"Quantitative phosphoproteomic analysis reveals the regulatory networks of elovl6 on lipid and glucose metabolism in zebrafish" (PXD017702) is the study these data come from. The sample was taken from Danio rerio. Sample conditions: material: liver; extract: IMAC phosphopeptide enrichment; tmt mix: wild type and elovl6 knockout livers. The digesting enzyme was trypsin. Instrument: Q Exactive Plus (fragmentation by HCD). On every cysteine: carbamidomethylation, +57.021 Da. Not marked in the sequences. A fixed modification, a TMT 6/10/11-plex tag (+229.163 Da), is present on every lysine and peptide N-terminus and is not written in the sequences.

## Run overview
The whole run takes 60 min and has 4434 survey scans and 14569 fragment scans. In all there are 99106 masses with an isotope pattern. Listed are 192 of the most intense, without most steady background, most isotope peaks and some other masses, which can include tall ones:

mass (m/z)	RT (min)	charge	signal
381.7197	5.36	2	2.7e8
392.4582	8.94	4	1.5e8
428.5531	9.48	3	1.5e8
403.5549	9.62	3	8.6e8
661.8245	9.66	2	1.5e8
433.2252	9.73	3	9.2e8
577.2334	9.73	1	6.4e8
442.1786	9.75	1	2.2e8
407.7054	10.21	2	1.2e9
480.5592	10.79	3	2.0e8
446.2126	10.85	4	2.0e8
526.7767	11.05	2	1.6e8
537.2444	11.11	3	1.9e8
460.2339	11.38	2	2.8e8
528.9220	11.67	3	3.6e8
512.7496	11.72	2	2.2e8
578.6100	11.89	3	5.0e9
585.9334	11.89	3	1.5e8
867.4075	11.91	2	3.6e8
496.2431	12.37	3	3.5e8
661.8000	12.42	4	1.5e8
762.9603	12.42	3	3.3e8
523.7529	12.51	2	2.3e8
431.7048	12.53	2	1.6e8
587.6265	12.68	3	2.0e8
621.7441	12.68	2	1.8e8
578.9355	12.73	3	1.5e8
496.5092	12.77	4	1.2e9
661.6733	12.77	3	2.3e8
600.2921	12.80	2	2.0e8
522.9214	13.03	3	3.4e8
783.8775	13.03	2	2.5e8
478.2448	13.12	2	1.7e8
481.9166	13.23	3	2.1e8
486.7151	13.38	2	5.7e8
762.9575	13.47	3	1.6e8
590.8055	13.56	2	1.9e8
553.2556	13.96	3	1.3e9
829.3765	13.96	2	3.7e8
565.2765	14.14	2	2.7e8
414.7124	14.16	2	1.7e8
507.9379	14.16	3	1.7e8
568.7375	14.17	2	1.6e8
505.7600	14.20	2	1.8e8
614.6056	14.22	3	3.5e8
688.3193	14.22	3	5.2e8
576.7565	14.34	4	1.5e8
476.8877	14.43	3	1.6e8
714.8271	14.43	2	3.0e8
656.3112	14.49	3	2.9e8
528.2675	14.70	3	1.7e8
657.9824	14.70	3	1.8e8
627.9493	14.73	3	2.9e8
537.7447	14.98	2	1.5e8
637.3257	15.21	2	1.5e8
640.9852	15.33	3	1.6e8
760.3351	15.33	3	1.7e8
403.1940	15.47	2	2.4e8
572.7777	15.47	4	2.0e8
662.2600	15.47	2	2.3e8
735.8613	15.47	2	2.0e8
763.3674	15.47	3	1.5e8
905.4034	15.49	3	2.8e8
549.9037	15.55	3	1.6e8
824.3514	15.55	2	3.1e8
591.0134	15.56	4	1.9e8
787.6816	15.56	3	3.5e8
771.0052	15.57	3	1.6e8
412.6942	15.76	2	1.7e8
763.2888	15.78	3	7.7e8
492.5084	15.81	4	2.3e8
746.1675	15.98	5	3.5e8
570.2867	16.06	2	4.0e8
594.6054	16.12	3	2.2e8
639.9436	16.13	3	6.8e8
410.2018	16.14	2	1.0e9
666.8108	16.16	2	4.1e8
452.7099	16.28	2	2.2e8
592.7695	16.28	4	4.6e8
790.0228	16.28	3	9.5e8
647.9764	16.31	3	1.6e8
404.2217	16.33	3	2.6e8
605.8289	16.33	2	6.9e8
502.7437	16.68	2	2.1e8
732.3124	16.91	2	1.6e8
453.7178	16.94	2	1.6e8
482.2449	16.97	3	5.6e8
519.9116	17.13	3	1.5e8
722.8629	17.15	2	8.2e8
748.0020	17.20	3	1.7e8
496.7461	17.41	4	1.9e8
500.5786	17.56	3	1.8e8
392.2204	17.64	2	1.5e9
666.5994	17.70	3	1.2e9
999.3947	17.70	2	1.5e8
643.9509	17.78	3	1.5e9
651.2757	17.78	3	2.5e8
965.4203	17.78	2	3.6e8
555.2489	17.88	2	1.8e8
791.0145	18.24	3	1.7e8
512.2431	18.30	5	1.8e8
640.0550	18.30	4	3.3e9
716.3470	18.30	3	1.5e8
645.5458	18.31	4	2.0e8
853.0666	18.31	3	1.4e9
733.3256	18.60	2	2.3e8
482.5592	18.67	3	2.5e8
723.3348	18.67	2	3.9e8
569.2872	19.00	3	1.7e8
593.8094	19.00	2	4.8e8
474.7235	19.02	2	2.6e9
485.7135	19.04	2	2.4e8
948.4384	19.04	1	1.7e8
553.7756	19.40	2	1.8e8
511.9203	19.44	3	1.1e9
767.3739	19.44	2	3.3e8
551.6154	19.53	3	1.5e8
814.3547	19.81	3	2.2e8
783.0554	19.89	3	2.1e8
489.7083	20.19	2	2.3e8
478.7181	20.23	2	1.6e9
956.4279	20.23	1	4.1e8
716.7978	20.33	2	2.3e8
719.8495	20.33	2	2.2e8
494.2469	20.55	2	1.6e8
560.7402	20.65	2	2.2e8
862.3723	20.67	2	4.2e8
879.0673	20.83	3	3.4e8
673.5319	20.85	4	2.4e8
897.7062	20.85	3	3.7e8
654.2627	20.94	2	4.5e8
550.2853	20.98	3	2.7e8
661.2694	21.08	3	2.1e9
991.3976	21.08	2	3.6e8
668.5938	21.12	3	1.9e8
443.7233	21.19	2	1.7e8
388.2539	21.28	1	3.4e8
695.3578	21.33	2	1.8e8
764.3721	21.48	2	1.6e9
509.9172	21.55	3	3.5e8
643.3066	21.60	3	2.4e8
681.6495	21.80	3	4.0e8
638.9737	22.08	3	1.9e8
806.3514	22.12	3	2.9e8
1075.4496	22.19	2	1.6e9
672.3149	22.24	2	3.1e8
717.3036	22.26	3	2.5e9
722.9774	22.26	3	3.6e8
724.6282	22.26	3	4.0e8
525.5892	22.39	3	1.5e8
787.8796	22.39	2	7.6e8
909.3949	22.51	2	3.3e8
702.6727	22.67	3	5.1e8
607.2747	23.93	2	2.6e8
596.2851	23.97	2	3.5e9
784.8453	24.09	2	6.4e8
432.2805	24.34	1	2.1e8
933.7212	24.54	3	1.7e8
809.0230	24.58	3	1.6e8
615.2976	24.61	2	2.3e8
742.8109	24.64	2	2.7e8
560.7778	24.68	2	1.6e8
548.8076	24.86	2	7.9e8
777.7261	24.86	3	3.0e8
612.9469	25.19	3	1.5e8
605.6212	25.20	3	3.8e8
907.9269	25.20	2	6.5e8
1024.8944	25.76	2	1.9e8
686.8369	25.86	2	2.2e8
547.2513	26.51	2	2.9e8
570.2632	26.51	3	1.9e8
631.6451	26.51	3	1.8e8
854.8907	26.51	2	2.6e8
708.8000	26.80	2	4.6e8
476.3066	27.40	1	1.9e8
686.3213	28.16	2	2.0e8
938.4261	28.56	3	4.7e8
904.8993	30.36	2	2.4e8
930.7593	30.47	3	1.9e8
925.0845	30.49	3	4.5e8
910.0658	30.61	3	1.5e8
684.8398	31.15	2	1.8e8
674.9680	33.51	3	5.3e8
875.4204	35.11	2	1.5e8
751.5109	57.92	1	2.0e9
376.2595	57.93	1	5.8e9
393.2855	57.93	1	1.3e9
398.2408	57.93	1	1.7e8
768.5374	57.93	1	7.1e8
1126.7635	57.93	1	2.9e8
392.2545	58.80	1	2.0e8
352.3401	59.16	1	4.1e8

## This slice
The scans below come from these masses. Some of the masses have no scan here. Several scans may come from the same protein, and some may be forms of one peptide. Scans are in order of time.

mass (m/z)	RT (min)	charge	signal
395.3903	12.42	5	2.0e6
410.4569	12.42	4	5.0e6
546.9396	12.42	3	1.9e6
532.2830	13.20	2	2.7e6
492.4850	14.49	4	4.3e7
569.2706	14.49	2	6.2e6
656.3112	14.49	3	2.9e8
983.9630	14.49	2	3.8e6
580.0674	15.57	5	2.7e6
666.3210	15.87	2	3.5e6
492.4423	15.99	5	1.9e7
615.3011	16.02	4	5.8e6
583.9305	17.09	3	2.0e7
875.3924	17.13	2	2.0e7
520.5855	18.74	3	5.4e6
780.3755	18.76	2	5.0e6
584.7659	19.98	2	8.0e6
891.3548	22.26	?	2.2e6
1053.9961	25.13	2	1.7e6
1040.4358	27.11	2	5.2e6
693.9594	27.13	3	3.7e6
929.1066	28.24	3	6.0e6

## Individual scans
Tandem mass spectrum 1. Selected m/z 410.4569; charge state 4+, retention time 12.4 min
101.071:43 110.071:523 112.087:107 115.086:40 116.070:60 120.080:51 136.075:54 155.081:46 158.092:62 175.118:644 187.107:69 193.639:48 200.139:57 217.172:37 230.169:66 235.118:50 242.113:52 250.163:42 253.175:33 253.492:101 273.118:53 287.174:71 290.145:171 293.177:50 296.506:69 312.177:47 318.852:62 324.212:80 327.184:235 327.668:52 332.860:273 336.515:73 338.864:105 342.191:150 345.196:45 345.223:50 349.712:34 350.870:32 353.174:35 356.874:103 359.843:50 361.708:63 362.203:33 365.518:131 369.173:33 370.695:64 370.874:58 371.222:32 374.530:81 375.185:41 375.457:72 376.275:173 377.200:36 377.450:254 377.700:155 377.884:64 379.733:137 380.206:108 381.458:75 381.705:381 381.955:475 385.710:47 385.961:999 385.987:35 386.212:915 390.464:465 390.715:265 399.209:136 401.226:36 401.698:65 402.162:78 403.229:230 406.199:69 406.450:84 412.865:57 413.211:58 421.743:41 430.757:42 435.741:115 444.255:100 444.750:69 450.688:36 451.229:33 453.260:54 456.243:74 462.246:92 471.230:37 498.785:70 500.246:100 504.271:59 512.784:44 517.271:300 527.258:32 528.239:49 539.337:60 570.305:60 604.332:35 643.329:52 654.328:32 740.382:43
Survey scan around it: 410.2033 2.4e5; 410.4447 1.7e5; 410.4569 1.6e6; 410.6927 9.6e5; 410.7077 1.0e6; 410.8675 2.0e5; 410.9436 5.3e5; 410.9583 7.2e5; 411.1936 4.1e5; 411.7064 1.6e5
Call: RFRS[+79.9663]EHNLDR
P(correct): 0.99
Alternatives: nothing close
Protein: Tight junction protein ZO-2a isoform X1 (tjp2a, A0A8M3B637)
Peak assignments:
imm. H	110.071
imm. R-NH3	112.087
imm. F	120.080
y1-NH3	158.092
y1	175.118
b1^2	193.639
tag ion	230.169
y2-NH3	273.118
y2	290.145
y5^2	327.668
b3^2	345.223
b4-H3PO4^2	379.733
parent-H3PO4^4	385.961
parent-H3PO4^4 iso1	386.212
y3	403.229
parent-NH3^4	406.199
parent-NH3^4 iso1	406.450
b7^3	412.865
b5-H3PO4^2	444.255
y4-NH3	500.246
b6-H3PO4^2	512.784
y4	517.271
y5	654.328

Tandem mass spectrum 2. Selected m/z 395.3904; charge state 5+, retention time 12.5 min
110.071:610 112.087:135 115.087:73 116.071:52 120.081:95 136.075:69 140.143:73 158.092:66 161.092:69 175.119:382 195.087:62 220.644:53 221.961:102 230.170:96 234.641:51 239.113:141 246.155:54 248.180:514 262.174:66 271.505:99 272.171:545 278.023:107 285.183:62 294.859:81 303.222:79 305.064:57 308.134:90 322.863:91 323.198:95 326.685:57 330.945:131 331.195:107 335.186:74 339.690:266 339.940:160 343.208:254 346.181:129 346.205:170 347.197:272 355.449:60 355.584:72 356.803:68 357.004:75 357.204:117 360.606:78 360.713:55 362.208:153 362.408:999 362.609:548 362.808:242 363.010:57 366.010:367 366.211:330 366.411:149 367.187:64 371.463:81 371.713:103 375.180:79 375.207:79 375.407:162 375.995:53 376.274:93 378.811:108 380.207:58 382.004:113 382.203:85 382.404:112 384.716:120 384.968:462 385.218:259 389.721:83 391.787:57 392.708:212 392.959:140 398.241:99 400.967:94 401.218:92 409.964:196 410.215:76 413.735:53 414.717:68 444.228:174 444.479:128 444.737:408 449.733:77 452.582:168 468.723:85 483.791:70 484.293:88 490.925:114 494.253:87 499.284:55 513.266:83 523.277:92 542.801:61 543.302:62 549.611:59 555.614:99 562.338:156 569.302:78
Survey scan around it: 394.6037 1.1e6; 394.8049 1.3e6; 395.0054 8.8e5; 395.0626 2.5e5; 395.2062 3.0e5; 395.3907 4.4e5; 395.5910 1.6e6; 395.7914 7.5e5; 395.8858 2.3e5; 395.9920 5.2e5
Call: THS[+79.9663]PDTHYRPEPAR
P(correct): 0.75
Alternatives: T[+79.9663]HSPDTHYRPEPAR (0.15)
Protein: Tight junction protein ZO-2a isoform X1 (tjp2a, A0A8M3B637)
Peak assignments for the first candidate:
imm. H	110.071
imm. R-NH3	112.087
imm. Y	136.075
y1-NH3	158.092
y1	175.119
tag ion	230.170
b2^2	234.641
y2	246.155
a1	303.222
y3	343.208
parent-H2O^5	391.787
y7^2	444.737
y8^2	513.266
y5	569.302

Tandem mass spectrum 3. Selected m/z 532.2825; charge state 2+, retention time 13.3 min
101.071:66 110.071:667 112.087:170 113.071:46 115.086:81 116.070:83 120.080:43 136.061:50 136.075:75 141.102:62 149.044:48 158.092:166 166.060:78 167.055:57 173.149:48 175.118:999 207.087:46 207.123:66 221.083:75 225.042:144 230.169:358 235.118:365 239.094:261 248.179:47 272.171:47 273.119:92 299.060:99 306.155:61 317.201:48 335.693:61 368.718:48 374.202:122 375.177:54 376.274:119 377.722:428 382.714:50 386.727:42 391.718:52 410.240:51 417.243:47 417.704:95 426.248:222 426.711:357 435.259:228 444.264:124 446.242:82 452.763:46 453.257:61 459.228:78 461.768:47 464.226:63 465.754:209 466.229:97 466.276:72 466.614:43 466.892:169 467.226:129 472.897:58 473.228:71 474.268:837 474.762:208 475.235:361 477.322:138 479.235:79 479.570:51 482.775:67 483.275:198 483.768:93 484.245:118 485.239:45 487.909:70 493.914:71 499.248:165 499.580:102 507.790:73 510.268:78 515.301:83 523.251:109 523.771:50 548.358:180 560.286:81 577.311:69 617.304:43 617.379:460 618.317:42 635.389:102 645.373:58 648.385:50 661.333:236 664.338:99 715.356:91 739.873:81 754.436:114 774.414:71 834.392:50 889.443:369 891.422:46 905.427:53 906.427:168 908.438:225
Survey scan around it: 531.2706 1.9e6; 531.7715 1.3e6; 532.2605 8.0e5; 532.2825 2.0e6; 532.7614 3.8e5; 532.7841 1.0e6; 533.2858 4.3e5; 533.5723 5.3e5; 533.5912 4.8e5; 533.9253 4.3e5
Call: SENTLDR
P(correct): 0.98
Alternatives: nothing close
Protein: Tight junction protein ZO-2a isoform X1 (tjp2a, A0A8M3B637)
Peak assignments:
imm. R-NH3	112.087
y1-NH3	158.092
y1	175.118
tag ion	230.169
y2-NH3	273.119
b1	317.201
b2	446.242
parent-NH3^2	523.771
b3	560.286
y5	618.317
b4	661.333
b5	774.414
b6	889.443

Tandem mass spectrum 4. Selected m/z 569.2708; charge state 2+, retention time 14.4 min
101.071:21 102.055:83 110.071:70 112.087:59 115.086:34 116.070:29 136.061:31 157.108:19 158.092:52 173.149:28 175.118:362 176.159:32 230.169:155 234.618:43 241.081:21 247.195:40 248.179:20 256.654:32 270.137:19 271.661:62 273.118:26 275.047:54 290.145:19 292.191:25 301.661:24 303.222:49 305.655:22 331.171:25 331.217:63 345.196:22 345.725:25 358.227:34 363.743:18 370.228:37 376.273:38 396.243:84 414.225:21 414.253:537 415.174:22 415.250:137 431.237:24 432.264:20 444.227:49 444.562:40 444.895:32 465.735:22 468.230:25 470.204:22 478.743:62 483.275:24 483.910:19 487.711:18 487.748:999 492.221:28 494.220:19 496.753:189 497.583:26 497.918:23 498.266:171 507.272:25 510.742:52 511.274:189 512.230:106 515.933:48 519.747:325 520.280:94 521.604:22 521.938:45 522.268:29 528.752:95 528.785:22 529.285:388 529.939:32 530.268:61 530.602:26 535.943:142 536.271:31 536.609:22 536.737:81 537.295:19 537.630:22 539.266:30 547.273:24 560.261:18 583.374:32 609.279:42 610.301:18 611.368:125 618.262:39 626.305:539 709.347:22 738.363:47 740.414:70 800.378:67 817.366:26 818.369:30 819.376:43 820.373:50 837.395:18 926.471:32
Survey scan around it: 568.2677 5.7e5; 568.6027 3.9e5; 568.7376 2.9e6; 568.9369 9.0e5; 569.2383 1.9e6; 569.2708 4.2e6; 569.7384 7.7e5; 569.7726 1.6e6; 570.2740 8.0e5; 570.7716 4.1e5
Call: TT[+79.9663]PPPCR
P(correct): 0.25
Alternatives: nothing close
Protein: Krueppel-like factor 11b (klf11b, A0A8M1NAI0), if the peptide is right
Peak assignments:
imm. R-NH3	112.087
y1-H2O	157.108
y1-NH3	158.092
y1	175.118
tag ion	230.169
a1	303.222
b1	331.217
b2-H3PO4	414.253
y3-NH3	415.174
b2-H2O	494.220
b2	512.230
parent-H3PO4^2	520.280
parent-H2O^2	560.261
b3	609.279
y5	626.305
y6-H3PO4	709.347

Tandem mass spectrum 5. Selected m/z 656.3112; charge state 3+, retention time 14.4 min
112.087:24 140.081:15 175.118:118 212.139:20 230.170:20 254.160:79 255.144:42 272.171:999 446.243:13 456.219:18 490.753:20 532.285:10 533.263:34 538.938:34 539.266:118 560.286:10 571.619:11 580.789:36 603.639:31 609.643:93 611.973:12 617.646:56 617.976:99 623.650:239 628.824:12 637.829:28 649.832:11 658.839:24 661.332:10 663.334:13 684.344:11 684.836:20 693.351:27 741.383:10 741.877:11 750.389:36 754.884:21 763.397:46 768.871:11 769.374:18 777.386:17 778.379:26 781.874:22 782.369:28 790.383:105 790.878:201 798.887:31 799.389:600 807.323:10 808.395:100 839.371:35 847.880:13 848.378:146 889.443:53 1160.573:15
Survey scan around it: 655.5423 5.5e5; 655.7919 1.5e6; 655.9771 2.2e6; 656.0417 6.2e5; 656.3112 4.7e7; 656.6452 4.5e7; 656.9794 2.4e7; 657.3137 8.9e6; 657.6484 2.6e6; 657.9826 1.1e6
Against scan 3, the neutral mass is about 903.36 Da heavier. The peaks in common include scan 3's b2, b3, b4, b6 and y1.
Call: SENTLDRDRS[+79.9663]PDPR
P(correct): 0.99
Alternatives: nothing close
Protein: Tight junction protein ZO-2a isoform X1 (tjp2a, A0A8M3B637)
Peak assignments:
imm. R-NH3	112.087
y1	175.118
tag ion	230.170
y2-H2O	254.160
y2-NH3	255.144
y2	272.171
b2	446.243
y8-H3PO4^2	490.753
b3	560.286
b8^2	580.789
parent-H3PO4^3	623.650
b9-H2O^2	649.832
b9^2	658.839
b4	661.332
b10-H3PO4^2	693.351
b11-H3PO4^2	741.877
b12-H3PO4^2	799.389
b12-H2O^2	839.371
b12^2	848.378
b6	889.443
b8	1160.573

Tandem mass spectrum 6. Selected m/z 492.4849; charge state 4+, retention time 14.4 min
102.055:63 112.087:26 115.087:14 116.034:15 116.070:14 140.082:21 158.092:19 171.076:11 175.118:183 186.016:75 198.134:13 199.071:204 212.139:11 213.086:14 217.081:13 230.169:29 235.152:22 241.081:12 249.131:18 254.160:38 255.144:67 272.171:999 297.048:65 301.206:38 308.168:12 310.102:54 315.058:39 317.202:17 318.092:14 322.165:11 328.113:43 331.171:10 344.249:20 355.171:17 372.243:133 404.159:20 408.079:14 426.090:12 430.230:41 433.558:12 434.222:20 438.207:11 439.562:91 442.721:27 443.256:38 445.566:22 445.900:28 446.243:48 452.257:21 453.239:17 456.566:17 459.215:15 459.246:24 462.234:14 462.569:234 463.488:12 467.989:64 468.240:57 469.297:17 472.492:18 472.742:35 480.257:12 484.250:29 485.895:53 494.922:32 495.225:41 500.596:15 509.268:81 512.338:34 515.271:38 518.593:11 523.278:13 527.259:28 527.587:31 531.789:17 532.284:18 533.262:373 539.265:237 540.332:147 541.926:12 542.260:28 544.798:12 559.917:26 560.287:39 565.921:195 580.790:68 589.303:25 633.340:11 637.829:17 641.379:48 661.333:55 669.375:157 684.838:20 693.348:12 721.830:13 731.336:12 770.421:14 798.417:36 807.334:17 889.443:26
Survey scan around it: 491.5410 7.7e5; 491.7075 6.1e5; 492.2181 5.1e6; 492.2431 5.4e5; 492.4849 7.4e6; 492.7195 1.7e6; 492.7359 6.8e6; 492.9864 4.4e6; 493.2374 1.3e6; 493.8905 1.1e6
Same neutral mass as scan 5, at another charge and at about the same time. Recurring here: that scan's b2, b3, b4, b6, b8^2, y1 and y2.
Call: SENTLDRDRS[+79.9663]PDPR
P(correct): 0.99
Alternatives: nothing close
Protein: Tight junction protein ZO-2a isoform X1 (tjp2a, A0A8M3B637)
Peak assignments:
imm. E	102.055
imm. R-NH3	112.087
y1-NH3	158.092
y1	175.118
tag ion	230.169
y2-H2O	254.160
y2-NH3	255.144
y2	272.171
b1	317.202
b9^3	439.562
b2	446.243
parent-H3PO4^4	467.989
parent-H3PO4^4 iso1	468.240
y4	484.250
b10^3	495.225
b7^2	523.278
b3	560.287
b12^3	565.921
b8^2	580.790
a4	633.340
b4	661.333
b10-H3PO4^2	693.348
b6	889.443

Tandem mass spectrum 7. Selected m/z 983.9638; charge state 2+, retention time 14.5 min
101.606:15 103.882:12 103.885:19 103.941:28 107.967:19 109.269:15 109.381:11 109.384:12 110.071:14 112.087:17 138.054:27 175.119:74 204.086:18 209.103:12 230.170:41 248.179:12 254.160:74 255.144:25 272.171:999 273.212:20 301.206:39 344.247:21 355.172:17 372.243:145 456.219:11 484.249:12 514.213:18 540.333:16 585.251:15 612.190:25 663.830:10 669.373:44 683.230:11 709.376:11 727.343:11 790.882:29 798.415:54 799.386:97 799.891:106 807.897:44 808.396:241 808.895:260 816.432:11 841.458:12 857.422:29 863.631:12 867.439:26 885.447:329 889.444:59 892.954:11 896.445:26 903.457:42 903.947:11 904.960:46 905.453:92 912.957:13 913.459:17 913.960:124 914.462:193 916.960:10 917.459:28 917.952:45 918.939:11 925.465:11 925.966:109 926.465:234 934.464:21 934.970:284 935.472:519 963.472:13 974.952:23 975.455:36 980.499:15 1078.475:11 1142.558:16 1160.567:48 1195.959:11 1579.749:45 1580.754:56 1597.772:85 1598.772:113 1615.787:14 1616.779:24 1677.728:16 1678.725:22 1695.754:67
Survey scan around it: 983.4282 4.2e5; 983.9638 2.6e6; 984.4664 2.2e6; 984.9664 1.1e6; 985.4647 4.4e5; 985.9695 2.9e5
The same neutral mass as scan 5, in a different charge state and at about the same time. Shared peaks include scan 5's b6, b8, y1 and y2.
Call: SENTLDRDRS[+79.9663]PDPR
P(correct): 0.90
Alternatives: nothing close
Protein: Tight junction protein ZO-2a isoform X1 (tjp2a, A0A8M3B637)
Peak assignments:
imm. R-NH3	112.087
y1	175.119
tag ion	230.170
y2-H2O	254.160
y2-NH3	255.144
y2	272.171
y4	484.249
y6-H3PO4	709.376
b12-H3PO4^2	799.386
b12-H3PO4^2 iso1	799.891
b6	889.444
parent-H3PO4^2	934.970
parent-H3PO4^2 iso1	935.472
parent-H2O^2	974.952
parent-NH3^2	975.455
y8-H3PO4	980.499
y8	1078.475
b8-H2O	1142.558
b8	1160.567
b12-H3PO4	1597.772
b12-H3PO4 iso1	1598.772
b12-H2O	1677.728
b12-NH3	1678.725
b12	1695.754

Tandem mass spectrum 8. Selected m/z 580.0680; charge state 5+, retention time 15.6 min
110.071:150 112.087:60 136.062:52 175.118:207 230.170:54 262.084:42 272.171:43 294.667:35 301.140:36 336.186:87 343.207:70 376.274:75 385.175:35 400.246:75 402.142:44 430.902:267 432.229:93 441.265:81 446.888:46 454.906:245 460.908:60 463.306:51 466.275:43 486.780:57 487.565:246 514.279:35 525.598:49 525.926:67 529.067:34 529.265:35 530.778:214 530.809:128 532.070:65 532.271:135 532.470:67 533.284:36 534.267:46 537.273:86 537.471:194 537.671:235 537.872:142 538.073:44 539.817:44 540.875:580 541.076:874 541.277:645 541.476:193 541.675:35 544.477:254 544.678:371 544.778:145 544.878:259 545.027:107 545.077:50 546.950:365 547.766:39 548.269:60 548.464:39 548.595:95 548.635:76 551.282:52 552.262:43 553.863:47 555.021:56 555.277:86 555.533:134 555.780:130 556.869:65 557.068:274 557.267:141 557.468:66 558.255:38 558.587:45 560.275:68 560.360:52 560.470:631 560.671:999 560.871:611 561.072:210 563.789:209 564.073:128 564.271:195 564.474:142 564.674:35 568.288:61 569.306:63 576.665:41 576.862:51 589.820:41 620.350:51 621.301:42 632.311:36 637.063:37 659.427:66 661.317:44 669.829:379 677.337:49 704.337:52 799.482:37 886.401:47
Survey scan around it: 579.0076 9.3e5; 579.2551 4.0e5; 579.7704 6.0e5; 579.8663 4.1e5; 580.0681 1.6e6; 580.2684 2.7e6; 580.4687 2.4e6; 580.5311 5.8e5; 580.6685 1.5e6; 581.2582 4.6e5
Call: SDRT[+79.9663]LDRTHS[+79.9663]PDTHYRPEPAR
P(correct): 0.85
Alternatives: SDRTLDRT[+79.9663]HS[+79.9663]PDTHYRPEPAR (0.05); S[+79.9663]DRTLDRTHS[+79.9663]PDTHYRPEPAR (0.05)
Protein: Tight junction protein ZO-2a isoform X1 (tjp2a, A0A8M3B637)
Peak assignments for the first candidate:
imm. H	110.071
imm. R-NH3	112.087
y1	175.118
tag ion	230.170
b3^2	294.667
b4-H3PO4^2	336.186
y3	343.207
b4^2	385.175
b2	432.229
y11^3	446.888
y9-NH3^2	555.277
parent-H3PO4^5	560.470
parent-H3PO4^5 iso1	560.671
parent-H3PO4^5 iso2	560.871
parent-H3PO4^5 iso3	561.072
y9^2	563.789
y5	569.306
parent-NH3^5	576.665
parent-NH3^5 iso1	576.862
y10^2	621.301
y11-NH3^2	661.317
y11^2	669.829
y12-H3PO4^2	704.337

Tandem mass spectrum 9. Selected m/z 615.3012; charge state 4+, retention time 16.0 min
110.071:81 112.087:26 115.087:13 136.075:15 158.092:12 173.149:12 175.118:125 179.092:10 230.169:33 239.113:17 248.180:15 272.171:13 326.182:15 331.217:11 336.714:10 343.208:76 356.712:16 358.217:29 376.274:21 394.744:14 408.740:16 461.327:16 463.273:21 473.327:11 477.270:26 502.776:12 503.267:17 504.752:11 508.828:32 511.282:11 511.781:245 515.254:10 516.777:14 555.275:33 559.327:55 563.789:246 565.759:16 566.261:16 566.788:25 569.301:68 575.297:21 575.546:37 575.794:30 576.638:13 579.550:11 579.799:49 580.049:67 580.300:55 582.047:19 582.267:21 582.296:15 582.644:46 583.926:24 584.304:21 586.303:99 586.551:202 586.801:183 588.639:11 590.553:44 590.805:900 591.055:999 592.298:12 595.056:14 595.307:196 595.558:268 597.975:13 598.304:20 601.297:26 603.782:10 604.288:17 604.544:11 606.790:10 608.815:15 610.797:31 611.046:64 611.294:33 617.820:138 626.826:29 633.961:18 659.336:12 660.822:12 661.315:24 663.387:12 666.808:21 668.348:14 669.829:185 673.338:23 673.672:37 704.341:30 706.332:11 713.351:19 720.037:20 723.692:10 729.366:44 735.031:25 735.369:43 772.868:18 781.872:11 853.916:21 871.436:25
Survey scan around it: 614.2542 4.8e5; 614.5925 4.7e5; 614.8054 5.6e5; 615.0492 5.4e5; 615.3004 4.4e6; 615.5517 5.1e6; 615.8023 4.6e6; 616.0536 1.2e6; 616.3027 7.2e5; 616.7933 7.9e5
Against scan 8, the neutral mass is about 438.13 Da lighter. Shared peaks include scan 8's y1, y3, y5, y9^2 and y11^2.
Call: TLDRTHS[+79.9663]PDTHYRPEPAR
P(correct): 0.99
Alternatives: nothing close
Protein: Tight junction protein ZO-2a isoform X1 (tjp2a, A0A8M3B637)
Peak assignments:
imm. H	110.071
imm. R-NH3	112.087
imm. Y	136.075
y1-NH3	158.092
y1	175.118
tag ion	230.169
int(TH)	239.113
y3-NH3	326.182
b1	331.217
y3	343.208
b4^2	358.217
b5^2	408.740
b6^2	477.270
y8-NH3^2	504.752
b7-H3PO4^2	511.781
y9-NH3^2	555.275
b3	559.327
y9^2	563.789
y5	569.301
parent-H3PO4^4	590.805
parent-H3PO4^4 iso1	591.055
parent-H2O^4	610.797
parent-NH3^4	611.046
parent-NH3^4 iso1	611.294
b9-H3PO4^2	617.820
y15^3	633.961
y11-H2O^2	660.822
y11-NH3^2	661.315
b9^2	666.808
b10-H3PO4^2	668.348
y11^2	669.829
y12-H3PO4^2	704.341
y13-H3PO4^2	772.868
y7-NH3	871.436

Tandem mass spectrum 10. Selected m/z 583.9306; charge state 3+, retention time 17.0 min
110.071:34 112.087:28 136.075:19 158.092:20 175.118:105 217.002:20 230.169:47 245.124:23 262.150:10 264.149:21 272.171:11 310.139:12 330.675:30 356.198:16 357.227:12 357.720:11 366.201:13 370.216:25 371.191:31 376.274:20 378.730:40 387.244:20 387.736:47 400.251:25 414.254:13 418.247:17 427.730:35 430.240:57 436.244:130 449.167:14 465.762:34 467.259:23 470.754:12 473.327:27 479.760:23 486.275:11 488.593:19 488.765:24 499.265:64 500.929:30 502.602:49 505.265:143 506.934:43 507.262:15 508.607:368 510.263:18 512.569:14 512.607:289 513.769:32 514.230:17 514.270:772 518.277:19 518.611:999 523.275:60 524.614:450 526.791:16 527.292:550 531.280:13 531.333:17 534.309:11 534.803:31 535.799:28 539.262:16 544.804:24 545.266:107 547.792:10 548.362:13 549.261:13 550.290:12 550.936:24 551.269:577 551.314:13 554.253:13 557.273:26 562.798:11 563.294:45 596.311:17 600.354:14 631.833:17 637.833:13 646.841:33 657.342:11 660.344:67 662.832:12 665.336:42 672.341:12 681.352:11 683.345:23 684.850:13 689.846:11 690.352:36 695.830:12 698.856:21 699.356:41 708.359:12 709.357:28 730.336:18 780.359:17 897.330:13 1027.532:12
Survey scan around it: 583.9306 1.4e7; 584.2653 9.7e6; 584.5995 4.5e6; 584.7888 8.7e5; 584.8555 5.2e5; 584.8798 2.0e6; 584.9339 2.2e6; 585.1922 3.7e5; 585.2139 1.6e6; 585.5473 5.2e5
Call: STLS[+79.9663]RDSS[+79.9663]PPASR
P(correct): 0.95
Alternatives: nothing close
Protein: Uncharacterized protein pxnb isoform X1 (pxnb, A0A8M9Q9X1)
Peak assignments:
imm. R-NH3	112.087
y1-NH3	158.092
y1	175.118
tag ion	230.169
y2-NH3	245.124
y2	262.150
y5^2	264.149
b5-H3PO4^2	378.730
b2	418.247
y4	430.240
b6-H3PO4^2	436.244
b7-H3PO4^2	479.760
y5-NH3	510.263
y5	527.292
b3	531.333
parent-H3PO4^3	551.269
y6-H3PO4	596.311
b4-H3PO4	600.354
y7-H3PO4	683.345
b11-H3PO4^2	695.830

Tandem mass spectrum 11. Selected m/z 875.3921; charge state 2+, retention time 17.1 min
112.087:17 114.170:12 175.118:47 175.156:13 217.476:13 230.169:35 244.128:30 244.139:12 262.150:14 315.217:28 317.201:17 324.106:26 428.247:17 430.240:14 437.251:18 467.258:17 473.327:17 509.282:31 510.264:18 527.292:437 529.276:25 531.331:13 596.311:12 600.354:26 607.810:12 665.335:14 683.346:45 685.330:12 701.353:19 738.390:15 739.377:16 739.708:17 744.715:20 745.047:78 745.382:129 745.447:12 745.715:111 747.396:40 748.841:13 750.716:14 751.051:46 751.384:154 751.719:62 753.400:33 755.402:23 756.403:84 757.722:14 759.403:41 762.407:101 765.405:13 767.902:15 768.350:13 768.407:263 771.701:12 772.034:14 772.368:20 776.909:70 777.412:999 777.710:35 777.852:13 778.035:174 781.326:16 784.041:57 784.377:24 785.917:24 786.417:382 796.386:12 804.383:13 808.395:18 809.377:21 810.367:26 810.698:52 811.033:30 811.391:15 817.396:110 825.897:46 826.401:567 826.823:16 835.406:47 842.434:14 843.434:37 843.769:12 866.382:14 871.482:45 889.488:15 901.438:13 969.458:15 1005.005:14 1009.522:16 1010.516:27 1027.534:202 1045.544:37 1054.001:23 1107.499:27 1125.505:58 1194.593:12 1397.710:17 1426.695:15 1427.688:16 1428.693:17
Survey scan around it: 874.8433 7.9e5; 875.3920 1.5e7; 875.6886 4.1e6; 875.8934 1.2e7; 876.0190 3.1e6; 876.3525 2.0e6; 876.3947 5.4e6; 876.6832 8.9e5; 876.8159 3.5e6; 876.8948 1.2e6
Same neutral mass as scan 10, in a different charge state and at about the same time. Shared peaks include that scan's b3, y1, y2, y4 and y5.
Call: STLS[+79.9663]RDSS[+79.9663]PPASR
P(correct): 0.85
Alternatives: ST[+79.9663]LSRDSS[+79.9663]PPASR (0.10)
Protein: Uncharacterized protein pxnb isoform X1 (pxnb, A0A8M9Q9X1)
Peak assignments for the first candidate:
imm. R-NH3	112.087
y1	175.118
tag ion	230.169
y2-H2O	244.139
y2	262.150
b1	317.201
y4	430.240
y5-H2O	509.282
y5-NH3	510.264
y5	527.292
b3	531.331
y6-H3PO4	596.311
b4-H3PO4	600.354
y7-H3PO4	683.346
y7	781.326
parent-H3PO4^2	826.401
parent-H2O^2	866.382
b6-H3PO4	871.482
b6	969.458
b8-H3PO4	1125.505

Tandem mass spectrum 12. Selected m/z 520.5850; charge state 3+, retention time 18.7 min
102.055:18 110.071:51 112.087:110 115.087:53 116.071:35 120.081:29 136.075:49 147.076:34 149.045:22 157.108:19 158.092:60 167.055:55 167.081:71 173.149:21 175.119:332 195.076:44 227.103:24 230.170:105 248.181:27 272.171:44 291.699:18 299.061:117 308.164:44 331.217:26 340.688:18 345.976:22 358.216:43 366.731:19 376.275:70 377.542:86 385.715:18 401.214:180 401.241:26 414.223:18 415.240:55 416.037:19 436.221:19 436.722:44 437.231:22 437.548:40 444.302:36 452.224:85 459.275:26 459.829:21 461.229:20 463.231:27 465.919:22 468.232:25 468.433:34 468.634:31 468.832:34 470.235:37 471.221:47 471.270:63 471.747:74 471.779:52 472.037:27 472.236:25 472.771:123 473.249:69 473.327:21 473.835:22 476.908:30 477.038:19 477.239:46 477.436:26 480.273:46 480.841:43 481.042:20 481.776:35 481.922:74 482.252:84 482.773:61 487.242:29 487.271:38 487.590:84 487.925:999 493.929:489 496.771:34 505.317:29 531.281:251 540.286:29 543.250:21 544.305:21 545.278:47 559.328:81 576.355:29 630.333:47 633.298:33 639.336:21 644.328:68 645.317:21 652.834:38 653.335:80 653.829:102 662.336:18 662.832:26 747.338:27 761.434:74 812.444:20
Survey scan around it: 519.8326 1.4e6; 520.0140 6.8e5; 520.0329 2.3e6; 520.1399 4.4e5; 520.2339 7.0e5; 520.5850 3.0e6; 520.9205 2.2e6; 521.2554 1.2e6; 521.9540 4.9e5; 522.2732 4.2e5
Call: TLDRNYS[+79.9663]PER
P(correct): 0.99
Alternatives: nothing close
Protein: Tight junction protein ZO-2a isoform X1 (tjp2a, A0A8M3B637)
Peak assignments:
imm. E	102.055
imm. R-NH3	112.087
imm. Y	136.075
y1-H2O	157.108
y1-NH3	158.092
y1	175.119
tag ion	230.170
b1	331.217
b4^2	358.216
y3	401.214
b5^2	415.240
b2	444.302
y7-H3PO4^2	452.224
y4-H3PO4	470.235
parent-H3PO4^3	487.925
b6^2	496.771
b7-H3PO4^2	531.281
b3	559.328
y5-H3PO4	633.298
b9-H3PO4^2	644.328
y6-H3PO4	747.338
b5-NH3	812.444

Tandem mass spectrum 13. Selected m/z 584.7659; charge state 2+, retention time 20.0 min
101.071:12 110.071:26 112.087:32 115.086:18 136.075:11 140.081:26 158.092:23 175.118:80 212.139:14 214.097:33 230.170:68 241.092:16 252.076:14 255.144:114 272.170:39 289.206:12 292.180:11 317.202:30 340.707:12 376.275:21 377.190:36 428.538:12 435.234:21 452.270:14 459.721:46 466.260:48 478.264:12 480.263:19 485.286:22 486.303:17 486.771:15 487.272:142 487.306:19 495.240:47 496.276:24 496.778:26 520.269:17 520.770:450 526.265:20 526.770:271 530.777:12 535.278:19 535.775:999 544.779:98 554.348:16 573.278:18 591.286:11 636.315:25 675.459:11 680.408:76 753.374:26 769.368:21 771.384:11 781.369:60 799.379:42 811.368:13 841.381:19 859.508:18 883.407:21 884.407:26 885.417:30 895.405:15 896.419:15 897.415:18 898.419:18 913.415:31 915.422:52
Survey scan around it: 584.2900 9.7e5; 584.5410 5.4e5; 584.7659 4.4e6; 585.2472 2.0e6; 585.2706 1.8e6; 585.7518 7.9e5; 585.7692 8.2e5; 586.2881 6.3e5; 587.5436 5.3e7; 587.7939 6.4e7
Call: SYSS[+79.9663]YPR
P(correct): 0.40
Alternatives: SYS[+79.9663]SYPR (0.20)
Protein: GRB2-associated and regulator of MAPK protein 1 (garem1, Q7ZVU1), if the peptide is right
Peak assignments for the first candidate:
imm. R-NH3	112.087
imm. Y	136.075
y1-NH3	158.092
y1	175.118
tag ion	230.170
y2-NH3	255.144
y2	272.170
a1	289.206
b1	317.202
y3	435.234
a2	452.270
b2	480.263
parent-H3PO4^2	535.775
y5-H3PO4	591.286
b4-H3PO4	636.315
b5-H3PO4	799.379

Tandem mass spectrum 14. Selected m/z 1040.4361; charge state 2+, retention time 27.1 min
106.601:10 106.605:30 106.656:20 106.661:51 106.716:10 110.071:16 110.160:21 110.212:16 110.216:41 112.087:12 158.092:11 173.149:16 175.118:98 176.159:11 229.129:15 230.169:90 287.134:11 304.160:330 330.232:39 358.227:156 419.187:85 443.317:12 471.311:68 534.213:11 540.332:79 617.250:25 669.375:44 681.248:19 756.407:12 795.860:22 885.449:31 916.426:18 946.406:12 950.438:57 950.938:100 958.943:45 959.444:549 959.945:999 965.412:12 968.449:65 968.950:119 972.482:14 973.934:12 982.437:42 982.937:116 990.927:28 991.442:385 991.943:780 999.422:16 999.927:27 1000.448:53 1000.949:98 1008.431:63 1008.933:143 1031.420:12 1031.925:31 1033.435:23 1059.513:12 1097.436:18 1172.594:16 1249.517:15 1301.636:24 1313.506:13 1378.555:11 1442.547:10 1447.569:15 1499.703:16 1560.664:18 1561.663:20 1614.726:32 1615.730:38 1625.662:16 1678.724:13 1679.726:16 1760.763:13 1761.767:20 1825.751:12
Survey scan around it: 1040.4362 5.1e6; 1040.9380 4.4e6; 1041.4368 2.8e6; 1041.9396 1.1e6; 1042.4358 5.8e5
Call: QLS[+79.9663]ESESSLEM[+15.9949]DDER
P(correct): 0.99
Alternatives: nothing close
Protein: Ccdc6a protein (ccdc6a, Q7ZUC4)
Peak assignments:
imm. R-NH3	112.087
y1-NH3	158.092
y1	175.118
tag ion	230.169
y2-NH3	287.134
y2	304.160
a1	330.232
b1	358.227
y3	419.187
a2	443.317
b2	471.311
y4	534.213
b3-H3PO4	540.332
y5-CH4SO	617.250
b4-H3PO4	669.375
y5	681.248
b5-H3PO4	756.407
b6-H3PO4	885.449
y8-CH4SO	946.406
b6-H2O	965.412
b7-H3PO4	972.482
parent-H3PO4^2	991.442
parent-H3PO4^2 iso1	991.943
parent-CH4SO^2	1008.431
parent-CH4SO^2 iso1	1008.933
parent-H2O^2	1031.420
parent-NH3^2	1031.925
y9-CH4SO	1033.435
b8-H3PO4	1059.513
y9	1097.436
b9-H3PO4	1172.594
y11-CH4SO	1249.517
b10-H3PO4	1301.636
y11	1313.506
y12-CH4SO	1378.555
y12	1442.547
b13-H3PO4	1678.724
b13-H3PO4 iso1	1679.726

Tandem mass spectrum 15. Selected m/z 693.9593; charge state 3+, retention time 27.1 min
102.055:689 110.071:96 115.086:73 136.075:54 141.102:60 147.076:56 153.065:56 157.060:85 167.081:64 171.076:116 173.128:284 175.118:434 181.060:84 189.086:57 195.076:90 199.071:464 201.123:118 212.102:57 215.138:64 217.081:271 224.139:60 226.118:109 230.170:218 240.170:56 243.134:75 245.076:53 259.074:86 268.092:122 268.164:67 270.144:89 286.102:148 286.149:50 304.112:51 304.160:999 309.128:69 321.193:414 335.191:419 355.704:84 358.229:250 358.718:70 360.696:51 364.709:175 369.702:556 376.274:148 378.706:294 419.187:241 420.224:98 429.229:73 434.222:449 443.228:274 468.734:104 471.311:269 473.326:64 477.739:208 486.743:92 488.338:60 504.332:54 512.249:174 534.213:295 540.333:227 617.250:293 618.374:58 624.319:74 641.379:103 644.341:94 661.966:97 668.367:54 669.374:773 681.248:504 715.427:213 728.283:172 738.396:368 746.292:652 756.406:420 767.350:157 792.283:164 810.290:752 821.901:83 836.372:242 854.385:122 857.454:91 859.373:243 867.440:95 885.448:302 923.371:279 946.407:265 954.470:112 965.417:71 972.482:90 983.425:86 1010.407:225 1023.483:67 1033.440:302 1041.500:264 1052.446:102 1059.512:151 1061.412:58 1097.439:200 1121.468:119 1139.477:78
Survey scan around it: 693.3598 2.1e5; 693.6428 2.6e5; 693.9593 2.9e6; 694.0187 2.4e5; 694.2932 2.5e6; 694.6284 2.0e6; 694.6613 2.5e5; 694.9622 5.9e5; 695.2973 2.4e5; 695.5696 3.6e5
Same neutral mass as scan 14, in a different charge state and at about the same time. Shared peaks include scan 14's b1, b2, y1, y2, y3, y4, y5 and y9.
Call: QLS[+79.9663]ESESSLEM[+15.9949]DDER
P(correct): 0.99
Alternatives: nothing close
Protein: Ccdc6a protein (ccdc6a, Q7ZUC4)
Peak assignments:
imm. E	102.055
y1	175.118
tag ion	230.170
int(SES-H2O)	286.102
y2-H2O	286.149
int(SES)	304.112
y2	304.160
b1	358.229
y3	419.187
b2	471.311
y4	534.213
b3-H3PO4	540.333
y5-CH4SO	617.250
b4-H3PO4	669.374
y5	681.248
y6-CH4SO	746.292
b5-H3PO4	756.406
b4	767.350
y6-H2O	792.283
y6	810.290
b5-H2O	836.372
b5	854.385
y7-CH4SO	859.373
b6-H3PO4	885.448
y7	923.371
y8-CH4SO	946.407
b6-H2O	965.417
b7-H3PO4	972.482
b6	983.425
y8	1010.407
y9-CH4SO	1033.440
b7-H2O	1052.446
b8-H3PO4	1059.512
y9	1097.439
b8-H2O	1139.477

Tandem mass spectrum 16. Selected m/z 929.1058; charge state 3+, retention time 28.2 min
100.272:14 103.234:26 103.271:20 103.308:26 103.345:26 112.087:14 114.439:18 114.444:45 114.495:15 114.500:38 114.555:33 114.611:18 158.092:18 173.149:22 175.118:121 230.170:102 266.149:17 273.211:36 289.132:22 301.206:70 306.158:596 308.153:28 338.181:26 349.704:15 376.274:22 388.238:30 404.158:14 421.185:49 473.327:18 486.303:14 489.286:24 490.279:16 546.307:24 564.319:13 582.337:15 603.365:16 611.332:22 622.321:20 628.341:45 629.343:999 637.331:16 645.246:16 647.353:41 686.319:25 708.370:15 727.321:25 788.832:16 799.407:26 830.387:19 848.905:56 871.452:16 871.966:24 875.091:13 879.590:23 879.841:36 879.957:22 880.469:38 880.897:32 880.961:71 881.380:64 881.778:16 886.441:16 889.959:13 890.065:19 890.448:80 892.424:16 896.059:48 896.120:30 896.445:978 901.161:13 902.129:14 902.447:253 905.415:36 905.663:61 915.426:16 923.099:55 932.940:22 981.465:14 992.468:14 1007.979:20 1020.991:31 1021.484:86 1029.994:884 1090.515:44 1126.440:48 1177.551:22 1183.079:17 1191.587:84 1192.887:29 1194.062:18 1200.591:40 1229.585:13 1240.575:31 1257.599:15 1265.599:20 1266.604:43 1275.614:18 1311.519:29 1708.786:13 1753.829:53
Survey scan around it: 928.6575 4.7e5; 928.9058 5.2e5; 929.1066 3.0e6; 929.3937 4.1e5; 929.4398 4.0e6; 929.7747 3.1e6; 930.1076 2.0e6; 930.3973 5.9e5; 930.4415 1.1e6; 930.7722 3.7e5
Call: ASTGT[+79.9663]PPRAQSGSTSPTTQLEDMR
P(correct): 0.99
Alternatives: nothing close
Protein: G-protein coupled receptor family C group 5 member C (gprc5c, A7MBX2)
Peak assignments:
imm. R-NH3	112.087
y1-NH3	158.092
y1	175.118
tag ion	230.170
a1	273.211
y2-NH3	289.132
b1	301.206
y2	306.158
b2	388.238
y3-NH3	404.158
y3	421.185
b3	489.286
b8-H3PO4^2	490.279
b4	546.307
b5-H3PO4	629.343
b5	727.321
b15-H3PO4^2	799.407
y7	892.424
parent-H3PO4^3	896.445
parent-H2O^3	923.099
y17^2	932.940
y18^2	981.465
y19-H2O^2	1020.991
y19-NH3^2	1021.484
y19^2	1029.994
y9	1090.515
y10	1177.551
b22-H3PO4^2	1191.587
y23-H3PO4^2	1194.062
b22^2	1240.575
y16	1708.786

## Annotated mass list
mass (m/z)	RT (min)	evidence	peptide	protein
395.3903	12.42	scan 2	THS[+79.9663]PDTHYRPEPAR (site uncertain)	tjp2a
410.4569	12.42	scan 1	RFRS[+79.9663]EHNLDR	tjp2a
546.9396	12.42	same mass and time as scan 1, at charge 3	RFRS[+79.9663]EHNLDR	tjp2a
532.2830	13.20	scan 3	SENTLDR	tjp2a
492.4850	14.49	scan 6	SENTLDRDRS[+79.9663]PDPR	tjp2a
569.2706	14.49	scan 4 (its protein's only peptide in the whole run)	TT[+79.9663]PPPCR (only a guess)	klf11b, if the peptide is right (rests on one peptide)
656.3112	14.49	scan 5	SENTLDRDRS[+79.9663]PDPR	tjp2a
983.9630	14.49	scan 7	SENTLDRDRS[+79.9663]PDPR	tjp2a
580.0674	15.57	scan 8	SDRT[+79.9663]LDRTHS[+79.9663]PDTHYRPEPAR (site uncertain)	tjp2a
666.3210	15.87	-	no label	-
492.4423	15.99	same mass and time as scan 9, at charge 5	TLDRTHS[+79.9663]PDTHYRPEPAR	tjp2a
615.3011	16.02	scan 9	TLDRTHS[+79.9663]PDTHYRPEPAR	tjp2a
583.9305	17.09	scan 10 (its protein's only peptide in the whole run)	STLS[+79.9663]RDSS[+79.9663]PPASR	pxnb (rests on one peptide)
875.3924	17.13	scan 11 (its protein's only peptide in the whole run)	STLS[+79.9663]RDSS[+79.9663]PPASR (site uncertain)	pxnb (rests on one peptide)
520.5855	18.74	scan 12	TLDRNYS[+79.9663]PER	tjp2a
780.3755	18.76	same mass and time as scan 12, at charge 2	TLDRNYS[+79.9663]PER	tjp2a
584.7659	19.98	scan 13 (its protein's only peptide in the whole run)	SYSS[+79.9663]YPR (only a guess)	garem1, if the peptide is right (rests on one peptide)
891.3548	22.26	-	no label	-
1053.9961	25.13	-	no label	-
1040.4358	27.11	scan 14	QLS[+79.9663]ESESSLEM[+15.9949]DDER	ccdc6a
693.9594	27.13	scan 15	QLS[+79.9663]ESESSLEM[+15.9949]DDER	ccdc6a
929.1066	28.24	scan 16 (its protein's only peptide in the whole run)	ASTGT[+79.9663]PPRAQSGSTSPTTQLEDMR	gprc5c (rests on one peptide)

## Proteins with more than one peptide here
- Scans 1, 2, 3, 5, 6, 7, 8, 9 and 12: 7 peptides of Tight junction protein ZO-2a isoform X1 (tjp2a, A0A8M3B637). These scans cover residues 282-295, 301-310, 313-322 and 332-352 of its 1280 residues.